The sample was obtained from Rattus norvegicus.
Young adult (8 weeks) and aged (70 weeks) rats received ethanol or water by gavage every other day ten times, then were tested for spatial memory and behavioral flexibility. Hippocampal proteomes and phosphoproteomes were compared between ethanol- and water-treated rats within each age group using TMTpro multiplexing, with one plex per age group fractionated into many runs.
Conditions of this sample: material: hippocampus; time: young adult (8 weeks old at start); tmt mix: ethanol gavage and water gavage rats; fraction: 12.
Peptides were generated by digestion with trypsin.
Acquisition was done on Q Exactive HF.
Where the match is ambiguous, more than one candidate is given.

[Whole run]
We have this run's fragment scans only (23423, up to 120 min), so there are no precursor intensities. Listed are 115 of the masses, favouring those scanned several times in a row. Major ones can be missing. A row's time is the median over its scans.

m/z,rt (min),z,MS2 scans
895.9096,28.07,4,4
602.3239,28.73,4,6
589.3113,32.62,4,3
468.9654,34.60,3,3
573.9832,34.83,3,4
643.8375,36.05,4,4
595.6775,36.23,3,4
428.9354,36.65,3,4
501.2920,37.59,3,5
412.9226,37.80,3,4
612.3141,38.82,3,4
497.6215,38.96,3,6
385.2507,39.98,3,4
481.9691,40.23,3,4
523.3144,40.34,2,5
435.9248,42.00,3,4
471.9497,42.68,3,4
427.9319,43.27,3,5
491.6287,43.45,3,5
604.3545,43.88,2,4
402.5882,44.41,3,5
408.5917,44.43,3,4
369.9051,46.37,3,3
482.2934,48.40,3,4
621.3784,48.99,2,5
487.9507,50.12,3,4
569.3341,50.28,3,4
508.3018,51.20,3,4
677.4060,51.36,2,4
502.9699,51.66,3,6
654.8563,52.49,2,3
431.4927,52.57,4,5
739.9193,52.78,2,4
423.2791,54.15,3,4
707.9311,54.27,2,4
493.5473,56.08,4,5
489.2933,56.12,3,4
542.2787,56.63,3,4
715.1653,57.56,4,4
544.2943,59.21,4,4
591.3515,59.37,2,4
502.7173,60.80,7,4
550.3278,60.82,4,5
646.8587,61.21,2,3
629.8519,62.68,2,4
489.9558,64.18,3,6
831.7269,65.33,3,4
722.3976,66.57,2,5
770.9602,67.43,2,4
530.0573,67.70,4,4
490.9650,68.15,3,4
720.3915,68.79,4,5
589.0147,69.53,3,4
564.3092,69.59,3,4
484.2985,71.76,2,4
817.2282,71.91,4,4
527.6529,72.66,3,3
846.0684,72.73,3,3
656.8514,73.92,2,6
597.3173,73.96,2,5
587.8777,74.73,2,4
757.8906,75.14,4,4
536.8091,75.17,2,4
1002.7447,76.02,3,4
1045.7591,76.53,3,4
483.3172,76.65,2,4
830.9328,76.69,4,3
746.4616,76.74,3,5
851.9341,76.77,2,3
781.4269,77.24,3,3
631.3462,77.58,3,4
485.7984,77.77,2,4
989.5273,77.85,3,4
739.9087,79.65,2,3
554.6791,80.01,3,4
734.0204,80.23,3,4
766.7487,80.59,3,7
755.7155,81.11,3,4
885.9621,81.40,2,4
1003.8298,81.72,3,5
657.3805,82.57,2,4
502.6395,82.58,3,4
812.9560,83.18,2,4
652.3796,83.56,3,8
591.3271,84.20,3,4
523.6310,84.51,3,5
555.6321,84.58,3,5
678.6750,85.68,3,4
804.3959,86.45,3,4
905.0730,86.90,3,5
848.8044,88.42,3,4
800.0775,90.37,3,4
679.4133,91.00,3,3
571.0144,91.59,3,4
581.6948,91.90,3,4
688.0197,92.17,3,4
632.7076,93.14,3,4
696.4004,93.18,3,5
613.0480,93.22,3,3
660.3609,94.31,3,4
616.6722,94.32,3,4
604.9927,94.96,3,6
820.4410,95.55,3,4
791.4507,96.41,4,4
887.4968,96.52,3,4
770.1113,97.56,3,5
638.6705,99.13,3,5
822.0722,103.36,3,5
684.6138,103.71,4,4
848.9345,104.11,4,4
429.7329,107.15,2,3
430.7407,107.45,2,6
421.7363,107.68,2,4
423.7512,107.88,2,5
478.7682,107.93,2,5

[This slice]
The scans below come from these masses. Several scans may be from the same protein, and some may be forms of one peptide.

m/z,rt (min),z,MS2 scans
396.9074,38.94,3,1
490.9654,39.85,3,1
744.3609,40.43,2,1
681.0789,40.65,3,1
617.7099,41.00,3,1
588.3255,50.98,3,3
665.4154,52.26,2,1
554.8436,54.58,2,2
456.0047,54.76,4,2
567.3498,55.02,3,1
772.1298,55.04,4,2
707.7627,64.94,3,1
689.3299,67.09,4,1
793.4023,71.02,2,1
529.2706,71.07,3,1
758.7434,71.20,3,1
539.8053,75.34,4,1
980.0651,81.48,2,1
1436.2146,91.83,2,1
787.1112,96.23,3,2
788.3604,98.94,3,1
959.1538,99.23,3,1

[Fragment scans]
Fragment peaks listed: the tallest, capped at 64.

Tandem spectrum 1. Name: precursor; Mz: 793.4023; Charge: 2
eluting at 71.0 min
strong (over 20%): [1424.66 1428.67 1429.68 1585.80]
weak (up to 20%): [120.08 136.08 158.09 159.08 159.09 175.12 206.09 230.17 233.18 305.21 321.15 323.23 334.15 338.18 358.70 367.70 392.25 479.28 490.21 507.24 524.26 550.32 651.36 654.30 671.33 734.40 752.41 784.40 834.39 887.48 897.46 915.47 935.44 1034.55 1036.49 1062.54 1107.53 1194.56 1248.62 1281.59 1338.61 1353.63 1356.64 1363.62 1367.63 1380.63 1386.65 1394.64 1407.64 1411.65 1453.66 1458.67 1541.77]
Assignment: (tmtpro)-SSATTYFWYR
P(correct): 0.99
Other possibilities: none in contention
From: Sodium-dependent neutral amino acid transporter SLC6A17 (Slc6a17, P31662)
Fragment annotation: 1585.80 p | 175.12 y1 | 1062.54 b7 | 915.47 b6 | 159.09 Imm-W | 752.41 b5 | 136.08 Imm-Y | 1194.56 y9 | 321.15 y2-NH3 | 120.08 Imm-F | 897.46 b6-H2O | 734.40 b5-H2O | 1107.53 y8 | 651.36 b4 | 1036.49 y7 | 507.24 y3-NH3 | 834.39 y5 | 392.25 b1 | 671.33 y4 | 935.44 y6 | 1034.55 a7 | 524.26 y3 | 784.40 p-H2O 2+ | 887.48 a6 | 305.21 tag ion | 550.32 b3 | 338.18 y2 | 158.09 y1-NH3 | 1248.62 b8 | 479.28 b2 | 654.30 y4-NH3

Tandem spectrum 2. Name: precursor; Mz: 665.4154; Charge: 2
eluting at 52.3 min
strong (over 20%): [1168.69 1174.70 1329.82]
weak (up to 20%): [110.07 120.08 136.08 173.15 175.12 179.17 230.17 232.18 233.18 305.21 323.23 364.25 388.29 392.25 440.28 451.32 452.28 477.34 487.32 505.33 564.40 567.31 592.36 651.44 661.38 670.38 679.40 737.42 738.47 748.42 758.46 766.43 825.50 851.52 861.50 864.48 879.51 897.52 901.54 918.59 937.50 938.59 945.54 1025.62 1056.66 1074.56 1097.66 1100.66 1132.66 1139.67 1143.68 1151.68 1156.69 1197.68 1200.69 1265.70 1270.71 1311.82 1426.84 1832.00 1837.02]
Assignment: (tmtpro)-SLSSSLK(tmtpro)
P(correct): 0.50
Other possibilities: (tmtpro)-SISSSLK(tmtpro) (confidence 0.50)
Leucine and isoleucine cannot be told apart here.
From: Inhibitor of Bruton tyrosine kinase (Ibtk, A0A8I5ZUJ7)
Fragment annotation, assuming the first: 1329.82 p | 451.32 y1 | 825.50 y5 | 392.25 b1 | 766.43 b5 | 305.21 tag ion | 879.51 b6 | 738.47 y4 | 505.33 b2 | 651.44 y3 | 938.59 y6 | 592.36 b3 | 679.40 b4 | 564.40 y2 | 861.50 b6-H2O | 748.42 b5-H2O | 851.52 a6 | 477.34 a2 | 364.25 a1 | 661.38 b4-H2O | 487.32 b2-H2O

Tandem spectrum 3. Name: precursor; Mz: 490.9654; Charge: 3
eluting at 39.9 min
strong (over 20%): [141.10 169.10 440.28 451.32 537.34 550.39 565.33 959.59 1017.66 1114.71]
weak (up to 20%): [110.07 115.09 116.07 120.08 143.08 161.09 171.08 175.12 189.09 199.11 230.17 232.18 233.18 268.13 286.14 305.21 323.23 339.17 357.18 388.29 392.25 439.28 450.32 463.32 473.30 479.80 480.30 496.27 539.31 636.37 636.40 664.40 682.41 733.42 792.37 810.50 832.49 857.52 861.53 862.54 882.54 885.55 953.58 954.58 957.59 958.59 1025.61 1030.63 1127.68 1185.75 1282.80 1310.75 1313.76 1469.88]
Assignment: (tmtpro)-STPAPYVK(tmtpro)
P(correct): 0.90
Other possibilities: none in contention
From: Regulating synaptic membrane exocytosis protein 1 (Rims1, Q9JIR4)
Fragment annotation: 451.32 y1 | 550.39 y2 | 392.25 b1 | 305.21 tag ion | 810.50 y4

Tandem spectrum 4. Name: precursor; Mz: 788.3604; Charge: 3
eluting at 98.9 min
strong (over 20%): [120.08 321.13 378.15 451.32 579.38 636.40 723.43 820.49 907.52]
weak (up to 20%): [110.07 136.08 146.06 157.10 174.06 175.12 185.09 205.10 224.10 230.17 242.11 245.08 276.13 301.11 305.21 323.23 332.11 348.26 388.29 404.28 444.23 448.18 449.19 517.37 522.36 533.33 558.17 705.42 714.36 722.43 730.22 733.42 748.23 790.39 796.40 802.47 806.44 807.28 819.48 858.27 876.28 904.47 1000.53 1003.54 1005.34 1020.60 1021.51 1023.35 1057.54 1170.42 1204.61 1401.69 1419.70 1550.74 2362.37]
Assignment: (ac)-MFGAGDEDDTDFLSPSGGAK(tmtpro)
P(correct): 0.99
Other possibilities: none in contention
From: peptidylprolyl isomerase (Fkbp15, A0A8I6A7U0)
Fragment annotation: 820.49 y6 | 120.08 Imm-F | 451.32 y1 | 723.43 y5 | 378.15 b3 | 907.52 y7 | 636.40 y4 | 321.13 b2 | 579.38 y3 | 205.10 internal FG | 522.36 y2 | 185.09 internal SP | 157.10 internal SP-CO | 305.21 tag ion | 1020.60 y8 | 449.19 b4 | 802.47 y6-H2O | 146.06 a1 | 276.13 internal FGA | 174.06 b1 | 705.42 y5-H2O | 224.10 internal PSG-H2O | 242.11 internal PSG | 245.08 internal DE | 332.11 internal DDT | 301.11 internal GAGD

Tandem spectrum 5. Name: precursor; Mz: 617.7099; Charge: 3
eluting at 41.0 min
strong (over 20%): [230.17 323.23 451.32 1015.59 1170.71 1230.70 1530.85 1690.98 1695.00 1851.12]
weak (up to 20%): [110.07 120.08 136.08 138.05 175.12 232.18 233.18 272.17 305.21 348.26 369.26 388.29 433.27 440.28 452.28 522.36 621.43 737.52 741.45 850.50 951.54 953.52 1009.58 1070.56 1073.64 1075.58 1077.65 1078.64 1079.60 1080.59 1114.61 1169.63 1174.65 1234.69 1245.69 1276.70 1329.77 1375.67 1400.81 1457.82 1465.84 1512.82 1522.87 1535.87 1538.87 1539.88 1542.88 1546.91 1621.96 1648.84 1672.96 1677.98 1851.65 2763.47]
Assignment: (tmtpro)-K(tmtpro)YTNDVAK(tmtpro)
P(correct): 0.99
Other possibilities: none in contention
From: Endosome-lysosome associated apoptosis and autophagy regulator 1 (Elapor1, F1MAB2)
Fragment annotation: 1851.12 p | 1230.70 b5 | 451.32 y1 | 522.36 y2 | 305.21 tag ion | 621.43 y3 | 1329.77 b6 | 1114.61 y7 | 136.08 Imm-Y | 1400.81 b7 | 951.54 y6 | 850.50 y5 | 369.26 b1 2+ | 737.52 b1

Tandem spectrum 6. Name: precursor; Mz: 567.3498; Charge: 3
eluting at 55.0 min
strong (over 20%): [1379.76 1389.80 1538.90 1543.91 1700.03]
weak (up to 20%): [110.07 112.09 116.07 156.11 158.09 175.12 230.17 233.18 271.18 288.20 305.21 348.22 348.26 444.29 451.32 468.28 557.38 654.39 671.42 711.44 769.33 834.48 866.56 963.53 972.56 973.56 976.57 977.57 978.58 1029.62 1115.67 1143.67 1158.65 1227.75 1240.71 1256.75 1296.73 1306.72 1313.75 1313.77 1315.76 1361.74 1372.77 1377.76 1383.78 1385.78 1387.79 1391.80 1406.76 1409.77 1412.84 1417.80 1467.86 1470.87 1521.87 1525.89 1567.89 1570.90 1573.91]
Assignment: (tmtpro)-K(tmtpro)EYNIGVLR
P(correct): 0.99
Other possibilities: none in contention
From: ubiquitinyl hydrolase 1 (Usp9x, A0A0G2K2C7)
Fragment annotation: 1700.03 p | 1313.77 b6 | 175.12 y1 | 1143.67 b4 | 834.48 y7 | 963.53 y8 | 1412.84 b7 | 444.29 y4 | 1256.75 b5 | 866.56 b2 | 1029.62 b3 | 305.21 tag ion | 158.09 y1-NH3 | 671.42 y6 | 271.18 y2-NH3 | 557.38 y5 | 654.39 y6-NH3 | 1115.67 a4 | 112.09 Imm-R-NH3 | 288.20 y2

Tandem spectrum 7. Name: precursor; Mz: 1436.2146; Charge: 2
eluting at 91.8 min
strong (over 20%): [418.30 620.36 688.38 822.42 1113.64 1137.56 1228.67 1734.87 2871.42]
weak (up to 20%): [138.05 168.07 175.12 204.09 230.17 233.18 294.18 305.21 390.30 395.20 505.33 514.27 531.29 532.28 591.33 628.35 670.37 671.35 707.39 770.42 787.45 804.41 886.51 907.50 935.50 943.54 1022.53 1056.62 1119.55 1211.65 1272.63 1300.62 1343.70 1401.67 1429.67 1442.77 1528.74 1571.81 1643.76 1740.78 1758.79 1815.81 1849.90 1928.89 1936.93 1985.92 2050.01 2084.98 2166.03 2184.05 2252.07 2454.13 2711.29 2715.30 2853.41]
Assignment: (tmtpro)-ISDSDISDYEVDDGIGVVPPVGYR
P(correct): 0.99
Other possibilities: none in contention
From: Regulating synaptic membrane exocytosis protein 1 (Rims1, Q9JIR4)
Fragment annotation: 2871.42 p | 688.38 y6 | 1113.64 y11 | 822.42 b5 | 1228.67 y12 | 418.30 b1 | 1137.56 b8 | 620.36 b3 | 1734.87 y16 | 671.35 y6-NH3 | 943.54 y9 | 935.50 b6 | 787.45 y7 | 1758.79 b13 | 1429.67 b10 | 1442.77 y14 | 1343.70 y13 | 390.30 a1 | 1936.93 y18 | 2050.01 y19 | 305.21 tag ion | 1643.76 b12 | 2252.07 y21 | 1300.62 b9 | 1571.81 y15 | 1528.74 b11 | 591.33 y5 | 1022.53 b7 | 175.12 y1 | 395.20 y3 | 505.33 b2 | 2184.05 b18 | 2084.98 b17 | 1849.90 y17 | 707.39 b4 | 886.51 y8 | 1815.81 b14 | 1056.62 y10 | 2454.13 y23 | 1928.89 b15 | 907.50 a6 | 1985.92 b16 | 2166.03 b18-H2O | 514.27 internal PPVGY | 1119.55 b8-H2O | 1740.78 b13-H2O | 770.42 y7-NH3 | 294.18 internal VPP | 1272.63 a9 | 1211.65 y12-NH3 | 1401.67 a10 | 804.41 b5-H2O

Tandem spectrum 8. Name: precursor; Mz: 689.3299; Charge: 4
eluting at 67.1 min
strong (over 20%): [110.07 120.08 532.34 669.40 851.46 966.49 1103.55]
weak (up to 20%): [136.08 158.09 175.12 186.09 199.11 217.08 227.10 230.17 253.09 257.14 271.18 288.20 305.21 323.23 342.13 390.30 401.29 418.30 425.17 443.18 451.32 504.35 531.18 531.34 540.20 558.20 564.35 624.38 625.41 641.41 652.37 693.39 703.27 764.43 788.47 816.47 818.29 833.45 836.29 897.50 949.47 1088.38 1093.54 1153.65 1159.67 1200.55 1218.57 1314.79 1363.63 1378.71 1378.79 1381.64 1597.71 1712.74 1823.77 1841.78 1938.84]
Assignment: (tmtpro)-INHFPEDTDYDHDSAEYLLR
P(correct): 0.99
Other possibilities: none in contention
From: Voltage-dependent calcium channel gamma-8 subunit (Cacng8, Q8VHW5)
Fragment annotation: 110.07 Imm-H | 532.34 b2 | 120.08 Imm-F | 851.46 y7 | 669.40 b3 | 966.49 y8 | 1103.55 y9 | 1218.57 y10 | 641.41 a3 | 418.30 b1 | 175.12 y1 | 564.35 y4 | 342.13 internal PED | 136.08 Imm-Y | 199.11 internal PE-CO | 1381.64 y11 | 764.43 y6 | 558.20 internal PEDTD | 390.30 a1 | 788.47 a4 | 227.10 internal PE | 504.35 a2 | 305.21 tag ion | 253.09 internal DH | 693.39 y5 | 652.37 b3-NH3 | 816.47 b4 | 401.29 y3 | 271.18 y2-NH3 | 1938.84 y16 | 288.20 y2 | 1363.63 y11-H2O | 158.09 y1-NH3 | 1597.71 y13 | 1712.74 y14 | 443.18 internal PEDT | 833.45 y7-H2O | 1823.77 y15-H2O | 217.08 internal DT | 949.47 y8-NH3 | 1841.78 y15 | 531.18 internal DYDH

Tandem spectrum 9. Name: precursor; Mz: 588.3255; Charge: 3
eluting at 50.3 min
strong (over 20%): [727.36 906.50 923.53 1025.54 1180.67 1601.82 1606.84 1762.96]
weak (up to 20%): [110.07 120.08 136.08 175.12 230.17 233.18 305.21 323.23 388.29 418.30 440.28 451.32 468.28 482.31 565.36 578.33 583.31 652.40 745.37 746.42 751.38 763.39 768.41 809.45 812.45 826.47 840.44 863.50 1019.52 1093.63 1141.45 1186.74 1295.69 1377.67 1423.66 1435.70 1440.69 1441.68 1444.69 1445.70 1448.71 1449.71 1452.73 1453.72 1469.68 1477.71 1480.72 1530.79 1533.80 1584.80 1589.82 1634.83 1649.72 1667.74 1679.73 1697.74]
Assignment: (tmtpro)-LC(cam)PANSYSNK(tmtpro) at M+1
P(correct): 0.65
Other possibilities: none in contention
From: Endosome-lysosome associated apoptosis and autophagy regulator 1 (Elapor1, F1MAB2), if the peptide is right
Fragment annotation: 578.33 b2 | 136.08 Imm-Y | 451.32 y1 | 305.21 tag ion | 418.30 b1 | 652.40 y3 | 746.42 b4 | 565.36 y2

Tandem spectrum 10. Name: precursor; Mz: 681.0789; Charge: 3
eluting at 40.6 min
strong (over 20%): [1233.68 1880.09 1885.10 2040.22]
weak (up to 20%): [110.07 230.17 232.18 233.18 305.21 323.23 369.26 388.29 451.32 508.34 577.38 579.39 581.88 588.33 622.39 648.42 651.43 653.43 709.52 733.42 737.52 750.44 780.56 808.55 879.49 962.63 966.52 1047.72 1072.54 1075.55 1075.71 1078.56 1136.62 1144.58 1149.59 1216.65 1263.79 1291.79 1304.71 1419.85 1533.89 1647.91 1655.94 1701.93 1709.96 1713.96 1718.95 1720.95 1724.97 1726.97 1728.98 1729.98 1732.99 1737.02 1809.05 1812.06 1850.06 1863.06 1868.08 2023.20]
Assignment: (tmtpro)-K(tmtpro)APGLSEQNGK(tmtpro)
P(correct): 0.99
Other possibilities: none in contention
From: Regulating synaptic membrane exocytosis protein 1 (Rims1, Q9JIR4)
Fragment annotation: 1233.68 y9 | 808.55 b2 | 1291.79 b7 | 622.39 y3 | 1304.71 y10 | 1075.71 b5 | 508.34 y2 | 737.52 b1 | 966.52 y6 | 305.21 tag ion | 1419.85 b8 | 1047.72 a5 | 750.44 y4 | 962.63 b4 | 451.32 y1 | 1533.89 b9 | 733.42 y4-NH3 | 369.26 b1 2+ | 780.56 a2 | 581.88 b6 2+ | 879.49 y5 | 1263.79 a7 | 1136.62 y8 | 709.52 a1 | 1216.65 y9-NH3

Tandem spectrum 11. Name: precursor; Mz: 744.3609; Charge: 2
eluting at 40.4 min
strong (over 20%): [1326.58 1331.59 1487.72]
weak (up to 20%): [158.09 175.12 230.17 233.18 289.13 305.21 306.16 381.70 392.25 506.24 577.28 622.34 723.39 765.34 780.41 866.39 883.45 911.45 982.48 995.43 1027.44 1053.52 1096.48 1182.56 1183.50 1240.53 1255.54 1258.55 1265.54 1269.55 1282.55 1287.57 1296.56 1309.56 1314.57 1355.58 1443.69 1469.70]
Assignment: (tmtpro)-STETGMAAEMR
P(correct): 0.99
Other possibilities: none in contention
From: Regulating synaptic membrane exocytosis protein 1 (Rims1, Q9JIR4)
Fragment annotation: 1487.72 p | 306.16 y2 | 866.39 y8 | 175.12 y1 | 780.41 b5 | 982.48 b7 | 911.45 b6 | 1182.56 b9 | 1096.48 y10 | 1053.52 b8 | 392.25 b1 | 765.34 y7 | 622.34 b3 | 289.13 y2-NH3 | 995.43 y9 | 158.09 y1-NH3 | 305.21 tag ion | 723.39 b4 | 883.45 a6 | 506.24 y4 | 577.28 y5

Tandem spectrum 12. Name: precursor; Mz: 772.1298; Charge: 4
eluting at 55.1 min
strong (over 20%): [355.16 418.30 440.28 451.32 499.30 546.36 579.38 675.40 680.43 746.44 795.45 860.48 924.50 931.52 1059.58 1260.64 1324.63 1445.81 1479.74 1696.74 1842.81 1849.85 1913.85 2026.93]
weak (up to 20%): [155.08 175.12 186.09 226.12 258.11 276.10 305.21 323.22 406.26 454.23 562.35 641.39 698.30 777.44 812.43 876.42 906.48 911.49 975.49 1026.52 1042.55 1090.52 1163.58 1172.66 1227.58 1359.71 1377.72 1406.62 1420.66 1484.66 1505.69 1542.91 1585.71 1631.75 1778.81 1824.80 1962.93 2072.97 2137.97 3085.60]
Assignment: (tmtpro)-LQEANAQLAEQTC(cam)PHDVEM(ox)TPVQR
P(correct): 0.99
Other possibilities: none in contention
From: Lethal(2) giant larvae protein homolog 1 (Llgl1, G3V6I1)
Fragment annotation: 675.40 b3 | 931.52 b6 | 1324.63 y11 | 746.44 b4 | 546.36 b2 | 1913.85 y16 | 860.48 b5 | 1260.64 y11-CH4SO | 418.30 b1 | 2026.93 y17 | 1849.85 y16-CH4SO | 499.30 y4 | 1696.74 y14-NH3 | 1842.81 y15 | 1059.58 b7 | 1962.93 y17-CH4SO | 911.49 y8-CH4SO | 1090.52 y9 | 1585.71 y13 | 1484.66 y12 | 1026.52 y9-CH4SO | 186.09 internal AN | 1824.80 y15-H2O | 1042.55 b7-NH3 | 975.49 y8 | 1778.81 y15-CH4SO | 876.42 y7 | 175.12 y1 | 1163.58 y10-CH4SO | 1420.66 y12-CH4SO | 1227.58 y10 | 305.21 tag ion | 812.43 y7-CH4SO | 258.11 internal QE | 2137.97 y18-NH3 | 1172.66 b8

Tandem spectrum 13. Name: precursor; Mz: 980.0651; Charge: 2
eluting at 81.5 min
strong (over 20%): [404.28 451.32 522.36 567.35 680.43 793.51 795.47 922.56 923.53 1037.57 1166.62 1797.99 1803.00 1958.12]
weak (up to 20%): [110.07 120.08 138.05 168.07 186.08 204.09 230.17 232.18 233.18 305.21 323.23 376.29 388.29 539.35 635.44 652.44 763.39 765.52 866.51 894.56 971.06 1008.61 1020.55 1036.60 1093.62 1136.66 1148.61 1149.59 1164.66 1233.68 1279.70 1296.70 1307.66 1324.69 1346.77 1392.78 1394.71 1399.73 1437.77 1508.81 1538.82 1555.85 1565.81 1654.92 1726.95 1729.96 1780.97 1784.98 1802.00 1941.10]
Assignment: (tmtpro)-VYLLENGAC(cam)IAK(tmtpro)
P(correct): 0.99
Other possibilities: none in contention
From: Regulating synaptic membrane exocytosis protein 1 (Rims1, Q9JIR4)
Fragment annotation: 404.28 b1 | 680.43 b3 | 567.35 b2 | 451.32 y1 | 793.51 b4 | 522.36 y2 | 922.56 b5 | 1037.57 y7 | 1166.62 y8 | 795.47 y4 | 923.53 y6 | 1279.70 y9 | 1555.85 y11 | 376.29 a1 | 1324.69 b9 | 305.21 tag ion | 1164.66 b8 | 1036.60 b6 | 1093.62 b7 | 635.44 y3 | 1392.78 y10 | 1437.77 b10 | 1508.81 b11 | 866.51 y5 | 652.44 a3 | 539.35 a2 | 971.06 p-H2O 2+ | 1296.70 a9 | 1148.61 y8-H2O | 765.52 a4 | 1307.66 b9-NH3 | 1136.66 a8 | 1020.55 y7-NH3 | 894.56 a5 | 1149.59 y8-NH3 | 1538.82 y11-NH3 | 1008.61 a6

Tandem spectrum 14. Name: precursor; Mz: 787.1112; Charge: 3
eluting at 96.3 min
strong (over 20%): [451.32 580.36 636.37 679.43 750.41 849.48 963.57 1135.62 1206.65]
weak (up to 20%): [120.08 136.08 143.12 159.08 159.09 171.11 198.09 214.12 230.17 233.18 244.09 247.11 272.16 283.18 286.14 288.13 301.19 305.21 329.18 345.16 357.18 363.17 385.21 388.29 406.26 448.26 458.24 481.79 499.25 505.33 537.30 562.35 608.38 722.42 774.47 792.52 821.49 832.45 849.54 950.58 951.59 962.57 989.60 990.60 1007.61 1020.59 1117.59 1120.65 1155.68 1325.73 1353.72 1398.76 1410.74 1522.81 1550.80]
Assignment: (tmtpro)-TMVNVLGDAFGTGIVEK(tmtpro)
P(correct): 0.99
Other possibilities: none in contention
From: Excitatory amino acid transporter 3 (Slc1a1, P51907)
Fragment annotation: 750.41 b4 | 679.43 y3 | 849.48 b5 | 580.36 y2 | 451.32 y1 | 636.37 b3 | 120.08 Imm-F | 849.54 y5 | 1007.61 y7 | 537.30 b2 | 792.52 y4 | 821.49 a5 | 286.14 internal LGD | 962.57 b6 | 562.35 y2-H2O | 406.26 b1 | 305.21 tag ion | 1117.59 b8-NH3 | 214.12 internal VN | 357.18 internal LGDA | 832.45 b5-NH3 | 159.08 internal GT | 143.12 internal LG-CO | 329.18 internal GTGI | 950.58 y6 | 385.21 internal VLGD | 722.42 a4 | 608.38 a3 | 272.16 internal TGI | 171.11 internal LG | 363.17 internal FGTG | 989.60 y7-H2O | 244.09 internal GDA

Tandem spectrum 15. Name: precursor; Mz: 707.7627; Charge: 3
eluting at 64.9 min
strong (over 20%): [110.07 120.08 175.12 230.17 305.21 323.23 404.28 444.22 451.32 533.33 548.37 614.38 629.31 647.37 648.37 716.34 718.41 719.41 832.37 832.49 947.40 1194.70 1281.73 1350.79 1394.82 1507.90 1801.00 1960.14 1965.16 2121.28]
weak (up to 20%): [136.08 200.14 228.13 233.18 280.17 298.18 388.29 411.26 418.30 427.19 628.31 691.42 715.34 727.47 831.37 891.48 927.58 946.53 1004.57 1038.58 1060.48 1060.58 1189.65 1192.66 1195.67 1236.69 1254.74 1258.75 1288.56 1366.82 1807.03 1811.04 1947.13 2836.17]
Assignment: (tmtpro)-LK(tmtpro)NDDSLLYK(tmtpro)
P(correct): 0.90
Other possibilities: none in contention
From: Chromodomain helicase DNA binding protein 2 (Chd2, A0A0G2KA92)
Fragment annotation: 451.32 y1 | 2121.28 p | 305.21 tag ion | 614.38 y2 | 1394.82 b7 | 1507.90 b8 | 1281.73 b6 | 1194.70 b5 | 418.30 b1 | 727.47 y3 | 927.58 y5 | 1366.82 a7 | 136.08 Imm-Y
Further peaks fit a co-eluting peptide: (tmtpro)-VENALNNLDDSPSPGDR (3+), giving 175.12 y1 | 444.22 y4 | 533.33 b2 | 628.31 y6 | 647.37 b3 | 715.34 y7 | 718.41 b4

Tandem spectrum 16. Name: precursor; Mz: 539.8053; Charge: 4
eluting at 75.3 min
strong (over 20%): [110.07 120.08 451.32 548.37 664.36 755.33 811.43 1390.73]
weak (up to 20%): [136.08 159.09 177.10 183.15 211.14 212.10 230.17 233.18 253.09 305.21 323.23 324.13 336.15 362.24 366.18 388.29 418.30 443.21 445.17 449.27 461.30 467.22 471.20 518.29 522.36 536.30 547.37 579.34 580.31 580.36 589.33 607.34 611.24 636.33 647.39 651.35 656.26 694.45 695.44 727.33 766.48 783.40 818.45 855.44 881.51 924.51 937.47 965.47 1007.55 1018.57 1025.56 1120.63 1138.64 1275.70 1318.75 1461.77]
Assignment: (tmtpro)-GSSAGFLTLHN(deam)AFPK(tmtpro)
P(correct): 0.99
Other possibilities: none in contention
From: Voltage-dependent calcium channel gamma-8 subunit (Cacng8, Q8VHW5)
Fragment annotation: 548.37 y2 | 120.08 Imm-F | 451.32 y1 | 1390.73 b11 | 664.36 b5 | 110.07 Imm-H | 811.43 b6 | 1461.77 b12 | 536.30 b3 | 1025.56 b8 | 607.34 b4 | 518.29 b3-H2O | 253.09 internal HN(deam) | 1007.55 b8-H2O | 924.51 b7 | 1138.64 b9 | 305.21 tag ion | 1018.57 y6 | 1120.63 b9-H2O | 324.13 internal HN(deam)A | 695.44 y3 | 881.51 y5 | 449.27 b2 | 471.20 internal HN(deam)AF | 467.22 internal TLHN(deam) | 1275.70 b10 | 766.48 y4 | 366.18 internal LHN(deam) | 589.33 b4-H2O | 362.24 b1 | 579.34 a4

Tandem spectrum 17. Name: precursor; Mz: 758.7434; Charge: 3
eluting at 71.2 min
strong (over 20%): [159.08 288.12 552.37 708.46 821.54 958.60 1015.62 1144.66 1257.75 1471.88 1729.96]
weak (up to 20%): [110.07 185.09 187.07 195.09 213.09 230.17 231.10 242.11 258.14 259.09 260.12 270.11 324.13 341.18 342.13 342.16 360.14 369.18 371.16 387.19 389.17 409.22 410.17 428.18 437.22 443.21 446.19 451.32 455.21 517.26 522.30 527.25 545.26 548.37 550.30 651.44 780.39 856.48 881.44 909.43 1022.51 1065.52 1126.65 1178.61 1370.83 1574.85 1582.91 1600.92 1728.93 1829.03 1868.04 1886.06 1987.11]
Assignment: TGETGVEETILEGHLGVTK(tmtpro)
P(correct): 0.99
Other possibilities: none in contention
From: ubiquitinyl hydrolase 1 (Usp9x, A0A0G2K2C7)
Fragment annotation: 708.46 y4 | 821.54 y5 | 552.37 y2 | 1015.62 y7 | 159.08 b2 | 1257.75 y9 | 1729.96 y13 | 288.12 b3 | 1144.66 y8 | 958.60 y6 | 1471.88 y11 | 451.32 y1 | 1886.06 y15 | 1600.92 y12 | 110.07 Imm-H | 270.11 b3-H2O | 1370.83 y10 | 651.44 y3 | 187.07 internal GE | 428.18 b5-H2O | 1987.11 y16 | 856.48 y13-H2O 2+ | 213.09 internal ET-H2O | 231.10 internal ET | 1829.03 y14 | 446.19 b5 | 1126.65 y8-H2O | 342.13 internal EET-H2O | 360.14 internal EET | 389.17 b4 | 260.12 a3 | 1582.91 y12-H2O | 195.09 internal GH | 437.22 internal LEGH | 545.26 b6 | 258.14 internal TGV | 371.16 b4-H2O | 527.25 b6-H2O | 517.26 a6 | 259.09 internal EE | 324.13 internal EGH | 1868.04 y15-H2O | 387.19 internal ETGV

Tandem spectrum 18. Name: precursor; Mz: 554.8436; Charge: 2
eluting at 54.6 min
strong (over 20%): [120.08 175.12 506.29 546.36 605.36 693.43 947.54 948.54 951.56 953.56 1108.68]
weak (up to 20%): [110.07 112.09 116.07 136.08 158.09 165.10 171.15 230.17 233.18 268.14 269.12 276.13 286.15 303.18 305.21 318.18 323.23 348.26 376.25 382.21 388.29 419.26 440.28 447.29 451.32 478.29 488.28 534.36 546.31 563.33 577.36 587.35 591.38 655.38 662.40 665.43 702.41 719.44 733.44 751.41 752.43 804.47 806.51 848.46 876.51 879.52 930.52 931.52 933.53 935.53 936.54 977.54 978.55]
Assignment: (tmtpro)-AAVFIQR
P(correct): 0.99
Other possibilities: none in contention
From: Transmembrane protein 177 (Tmem177, Q4KM93)
Fragment annotation: 1108.68 p | 120.08 Imm-F | 693.43 b4 | 175.12 y1 | 546.36 b3 | 376.25 b1 | 305.21 tag ion | 447.29 b2 | 286.15 y2-NH3 | 806.51 b5 | 733.44 y6 | 348.26 a1 | 158.09 y1-NH3 | 563.33 y4 | 665.43 a4 | 546.31 y4-NH3 | 112.09 Imm-R-NH3 | 662.40 y5 | 303.18 y2 | 318.18 internal AVF

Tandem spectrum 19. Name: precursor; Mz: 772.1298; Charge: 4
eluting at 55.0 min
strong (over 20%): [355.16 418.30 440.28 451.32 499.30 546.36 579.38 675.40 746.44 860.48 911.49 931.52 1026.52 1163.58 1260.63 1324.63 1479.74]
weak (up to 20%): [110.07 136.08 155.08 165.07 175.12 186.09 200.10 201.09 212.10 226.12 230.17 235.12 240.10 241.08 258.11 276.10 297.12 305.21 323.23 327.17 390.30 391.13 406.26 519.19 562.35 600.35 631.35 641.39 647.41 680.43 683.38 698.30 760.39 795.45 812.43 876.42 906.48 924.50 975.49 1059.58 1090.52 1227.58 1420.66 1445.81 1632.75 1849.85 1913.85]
The same precursor as scan 12 and at about the same time. Shared peaks include scan 12's y1, y4, y7, y8, y9, y10, y11 and y16.
Assignment: (tmtpro)-LQEANAQLAEQTC(cam)PHDVEM(ox)TPVQR
P(correct): 0.99
Other possibilities: none in contention
From: Lethal(2) giant larvae protein homolog 1 (Llgl1, G3V6I1)
Fragment annotation: 675.40 b3 | 546.36 b2 | 1260.63 y11-CH4SO | 746.44 b4 | 931.52 b6 | 1324.63 y11 | 418.30 b1 | 860.48 b5 | 499.30 y4 | 911.49 y8-CH4SO | 1026.52 y9-CH4SO | 1163.58 y10-CH4SO | 812.43 y7-CH4SO | 1090.52 y9 | 305.21 tag ion | 1227.58 y10 | 175.12 y1 | 186.09 internal AN | 110.07 Imm-H | 258.11 internal QE | 1420.66 y12-CH4SO | 683.38 y6-CH4SO | 975.49 y8 | 201.09 internal EA | 600.35 y5 | 1059.58 b7 | 240.10 internal QE-H2O | 200.10 internal AQ | 876.42 y7 | 1849.85 y16-CH4SO | 647.41 a3 | 235.12 internal PH | 1913.85 y16 | 519.19 internal EQTC(cam) | 390.30 a1

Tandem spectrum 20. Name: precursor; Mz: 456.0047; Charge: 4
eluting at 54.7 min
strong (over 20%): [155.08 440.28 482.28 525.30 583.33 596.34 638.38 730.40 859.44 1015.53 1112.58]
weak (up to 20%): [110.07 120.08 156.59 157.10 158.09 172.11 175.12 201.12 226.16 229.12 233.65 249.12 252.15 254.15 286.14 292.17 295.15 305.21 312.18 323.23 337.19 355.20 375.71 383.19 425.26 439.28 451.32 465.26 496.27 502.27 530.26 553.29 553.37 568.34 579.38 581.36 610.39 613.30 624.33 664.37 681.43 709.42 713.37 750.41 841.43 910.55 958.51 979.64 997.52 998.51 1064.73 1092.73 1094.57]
Assignment: (tmtpro)-IYGAPGVEFTGLHR
P(correct): 0.99
Other possibilities: none in contention
From: Lethal(2) giant larvae protein homolog 1 (Llgl1, G3V6I1)
Fragment annotation: 859.44 y7 | 1015.53 y9 | 730.40 y6 | 155.08 internal PG | 583.33 y5 | 638.38 b3 | 1112.58 y10 | 482.28 y4 | 175.12 y1 | 581.36 b2 | 958.51 y8 | 841.43 y7-H2O | 254.15 internal PGV | 383.19 internal PGVE | 120.08 Imm-F | 110.07 Imm-H | 553.37 a2 | 681.43 a4 | 312.18 y2 | 709.42 b4 | 1094.57 y10-H2O | 295.15 y2-NH3 | 157.10 internal GV | 425.26 y3 | 997.52 y9-H2O | 530.26 internal PGVEF | 998.51 y9-NH3 | 249.12 internal FT | 713.37 y6-NH3 | 305.21 tag ion | 286.14 internal GVE | 229.12 internal VE | 465.26 y4-NH3 | 201.12 internal VE-CO | 156.59 y2 2+ | 292.17 y5 2+ | 610.39 a3 | 158.09 y1-NH3

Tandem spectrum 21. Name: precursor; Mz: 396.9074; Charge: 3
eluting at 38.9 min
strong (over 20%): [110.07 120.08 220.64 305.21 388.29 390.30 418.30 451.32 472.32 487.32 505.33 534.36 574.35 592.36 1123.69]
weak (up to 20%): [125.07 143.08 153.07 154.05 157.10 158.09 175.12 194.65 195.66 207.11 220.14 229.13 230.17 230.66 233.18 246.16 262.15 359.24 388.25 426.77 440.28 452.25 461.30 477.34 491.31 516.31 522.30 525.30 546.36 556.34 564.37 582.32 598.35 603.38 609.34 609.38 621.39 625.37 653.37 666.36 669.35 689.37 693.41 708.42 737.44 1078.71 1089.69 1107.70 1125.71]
Assignment: unassigned

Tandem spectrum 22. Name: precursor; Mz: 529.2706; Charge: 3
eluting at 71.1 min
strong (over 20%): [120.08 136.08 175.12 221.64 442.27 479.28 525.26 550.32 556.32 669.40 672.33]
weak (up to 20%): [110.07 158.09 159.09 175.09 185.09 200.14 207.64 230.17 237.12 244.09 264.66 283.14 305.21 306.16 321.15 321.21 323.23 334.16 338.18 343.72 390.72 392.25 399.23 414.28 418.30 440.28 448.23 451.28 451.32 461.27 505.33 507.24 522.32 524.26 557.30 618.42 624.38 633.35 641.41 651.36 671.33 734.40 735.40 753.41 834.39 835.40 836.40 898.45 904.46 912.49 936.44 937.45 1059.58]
Same neutral mass as scan 1, in a different charge state and at about the same time. Shared peaks include scan 1's b2, b3, b4, y1, y2, y3, y4 and y5.
Assignment: (tmtpro)-SSATTYFWYR
P(correct): 0.99
Other possibilities: none in contention
From: Sodium-dependent neutral amino acid transporter SLC6A17 (Slc6a17, P31662)
Fragment annotation: 136.08 Imm-Y | 120.08 Imm-F | 479.28 b2 | 550.32 b3 | 175.12 y1 | 633.35 b4-H2O | 392.25 b1 | 321.15 y2-NH3 | 461.27 b2-H2O | 651.36 b4 | 305.21 tag ion | 524.26 y3 | 338.18 y2 | 522.32 a3 | 671.33 y4 | 159.09 Imm-W | 507.24 y3-NH3 | 158.09 y1-NH3 | 734.40 b5-H2O | 451.28 a2 | 834.39 y5

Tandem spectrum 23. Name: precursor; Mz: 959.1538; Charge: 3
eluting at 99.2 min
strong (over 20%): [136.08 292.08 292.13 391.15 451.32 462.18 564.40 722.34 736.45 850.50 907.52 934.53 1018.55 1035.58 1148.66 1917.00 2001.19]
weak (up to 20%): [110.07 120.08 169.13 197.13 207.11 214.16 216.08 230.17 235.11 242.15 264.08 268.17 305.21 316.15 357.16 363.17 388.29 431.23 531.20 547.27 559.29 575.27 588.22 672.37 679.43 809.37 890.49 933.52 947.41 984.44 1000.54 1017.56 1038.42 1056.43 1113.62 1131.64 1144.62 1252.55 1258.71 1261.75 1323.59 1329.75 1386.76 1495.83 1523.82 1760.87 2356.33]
Assignment: C(cam)MVALFSSC(cam)PVAYQILQGNGDLK(tmtpro)
P(correct): 0.99
Other possibilities: none in contention
From: ubiquitinyl hydrolase 1 (Usp9x, A0A0G2K2C7)
Fragment annotation: 907.52 y6 | 451.32 y1 | 564.40 y2 | 391.15 b3 | 736.45 y4 | 136.08 Imm-Y | 1148.66 y8 | 292.08 b2 | 1018.55 y7-NH3 | 1035.58 y7 | 462.18 b4 | 850.50 y5 | 722.34 b6 | 292.13 internal YQ | 575.27 b5 | 264.08 a2 | 1056.43 b9 | 169.13 internal PV-CO | 1323.59 b12 | 559.29 internal PVAYQ | 679.43 y3 | 890.49 y6-NH3 | 1017.56 y7-H2O | 268.17 internal PVA | 1038.42 b9-H2O | 305.21 tag ion | 1261.75 y9 | 242.15 internal QI | 1252.55 b11 | 120.08 Imm-F | 1131.64 y8-NH3 | 363.17 internal AYQ | 197.13 internal PV | 809.37 b7 | 672.37 internal PVAYQI | 235.11 internal FS | 357.16 internal C(cam)PV | 547.27 a5 | 207.11 internal FS-CO | 431.23 internal PVAY | 214.16 internal QI-CO

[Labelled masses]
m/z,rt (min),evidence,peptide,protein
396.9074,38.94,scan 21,unknown,-
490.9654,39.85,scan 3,(tmtpro)-STPAPYVK(tmtpro),Rims1
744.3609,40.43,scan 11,(tmtpro)-STETGMAAEMR,Rims1
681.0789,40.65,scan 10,(tmtpro)-K(tmtpro)APGLSEQNGK(tmtpro),Rims1
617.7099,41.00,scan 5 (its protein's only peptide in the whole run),(tmtpro)-K(tmtpro)YTNDVAK(tmtpro),Elapor1 (rests on one peptide)
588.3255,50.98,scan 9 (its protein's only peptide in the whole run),(tmtpro)-LC(cam)PANSYSNK(tmtpro) at M+1 (uncertain),"Elapor1, if the peptide is right (rests on one peptide)"
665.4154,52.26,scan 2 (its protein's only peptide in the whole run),(tmtpro)-SLSSSLK(tmtpro) (I or L uncertain),Ibtk (rests on one peptide)
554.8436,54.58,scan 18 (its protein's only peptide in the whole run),(tmtpro)-AAVFIQR,Tmem177 (rests on one peptide)
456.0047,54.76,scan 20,(tmtpro)-IYGAPGVEFTGLHR,Llgl1
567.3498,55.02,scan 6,(tmtpro)-K(tmtpro)EYNIGVLR,Usp9x
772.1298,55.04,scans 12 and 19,(tmtpro)-LQEANAQLAEQTC(cam)PHDVEM(ox)TPVQR,Llgl1
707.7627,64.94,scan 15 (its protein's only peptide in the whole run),(tmtpro)-LK(tmtpro)NDDSLLYK(tmtpro),Chd2 (rests on one peptide)
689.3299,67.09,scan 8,(tmtpro)-INHFPEDTDYDHDSAEYLLR,Cacng8
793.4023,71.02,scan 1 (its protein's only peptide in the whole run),(tmtpro)-SSATTYFWYR,Slc6a17 (rests on one peptide)
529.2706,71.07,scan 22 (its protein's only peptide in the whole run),(tmtpro)-SSATTYFWYR,Slc6a17 (rests on one peptide)
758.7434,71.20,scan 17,TGETGVEETILEGHLGVTK(tmtpro),Usp9x
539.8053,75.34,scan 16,(tmtpro)-GSSAGFLTLHN(deam)AFPK(tmtpro),Cacng8
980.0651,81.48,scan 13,(tmtpro)-VYLLENGAC(cam)IAK(tmtpro),Rims1
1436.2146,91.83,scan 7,(tmtpro)-ISDSDISDYEVDDGIGVVPPVGYR,Rims1
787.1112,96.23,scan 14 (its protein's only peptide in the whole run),(tmtpro)-TMVNVLGDAFGTGIVEK(tmtpro),Slc1a1 (rests on one peptide)
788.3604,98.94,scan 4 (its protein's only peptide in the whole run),(ac)-MFGAGDEDDTDFLSPSGGAK(tmtpro),Fkbp15 (rests on one peptide)
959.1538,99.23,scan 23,C(cam)MVALFSSC(cam)PVAYQILQGNGDLK(tmtpro),Usp9x

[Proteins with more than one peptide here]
- Scans 3, 7, 10, 11 and 13: 5 peptides of Regulating synaptic membrane exocytosis protein 1 (Rims1, Q9JIR4). These scans cover residues 295-305, 918-941, 1392-1402 and 1494-1513 of its 1615 residues.
- Scans 6, 17 and 23: 3 peptides of ubiquitinyl hydrolase 1 (Usp9x, A0A0G2K2C7). These scans cover residues 1422-1440, 1642-1650 and 2395-2417 of its 2559 residues.
- Scans 8 and 16: 2 peptides of Voltage-dependent calcium channel gamma-8 subunit (Cacng8, Q8VHW5). These scans cover residues 103-122 and 356-370 of its 421 residues.
- Scans 12, 19 and 20: 2 peptides of Lethal(2) giant larvae protein homolog 1 (Llgl1, G3V6I1). These scans cover residues 60-73 and 684-707 of its 1067 residues.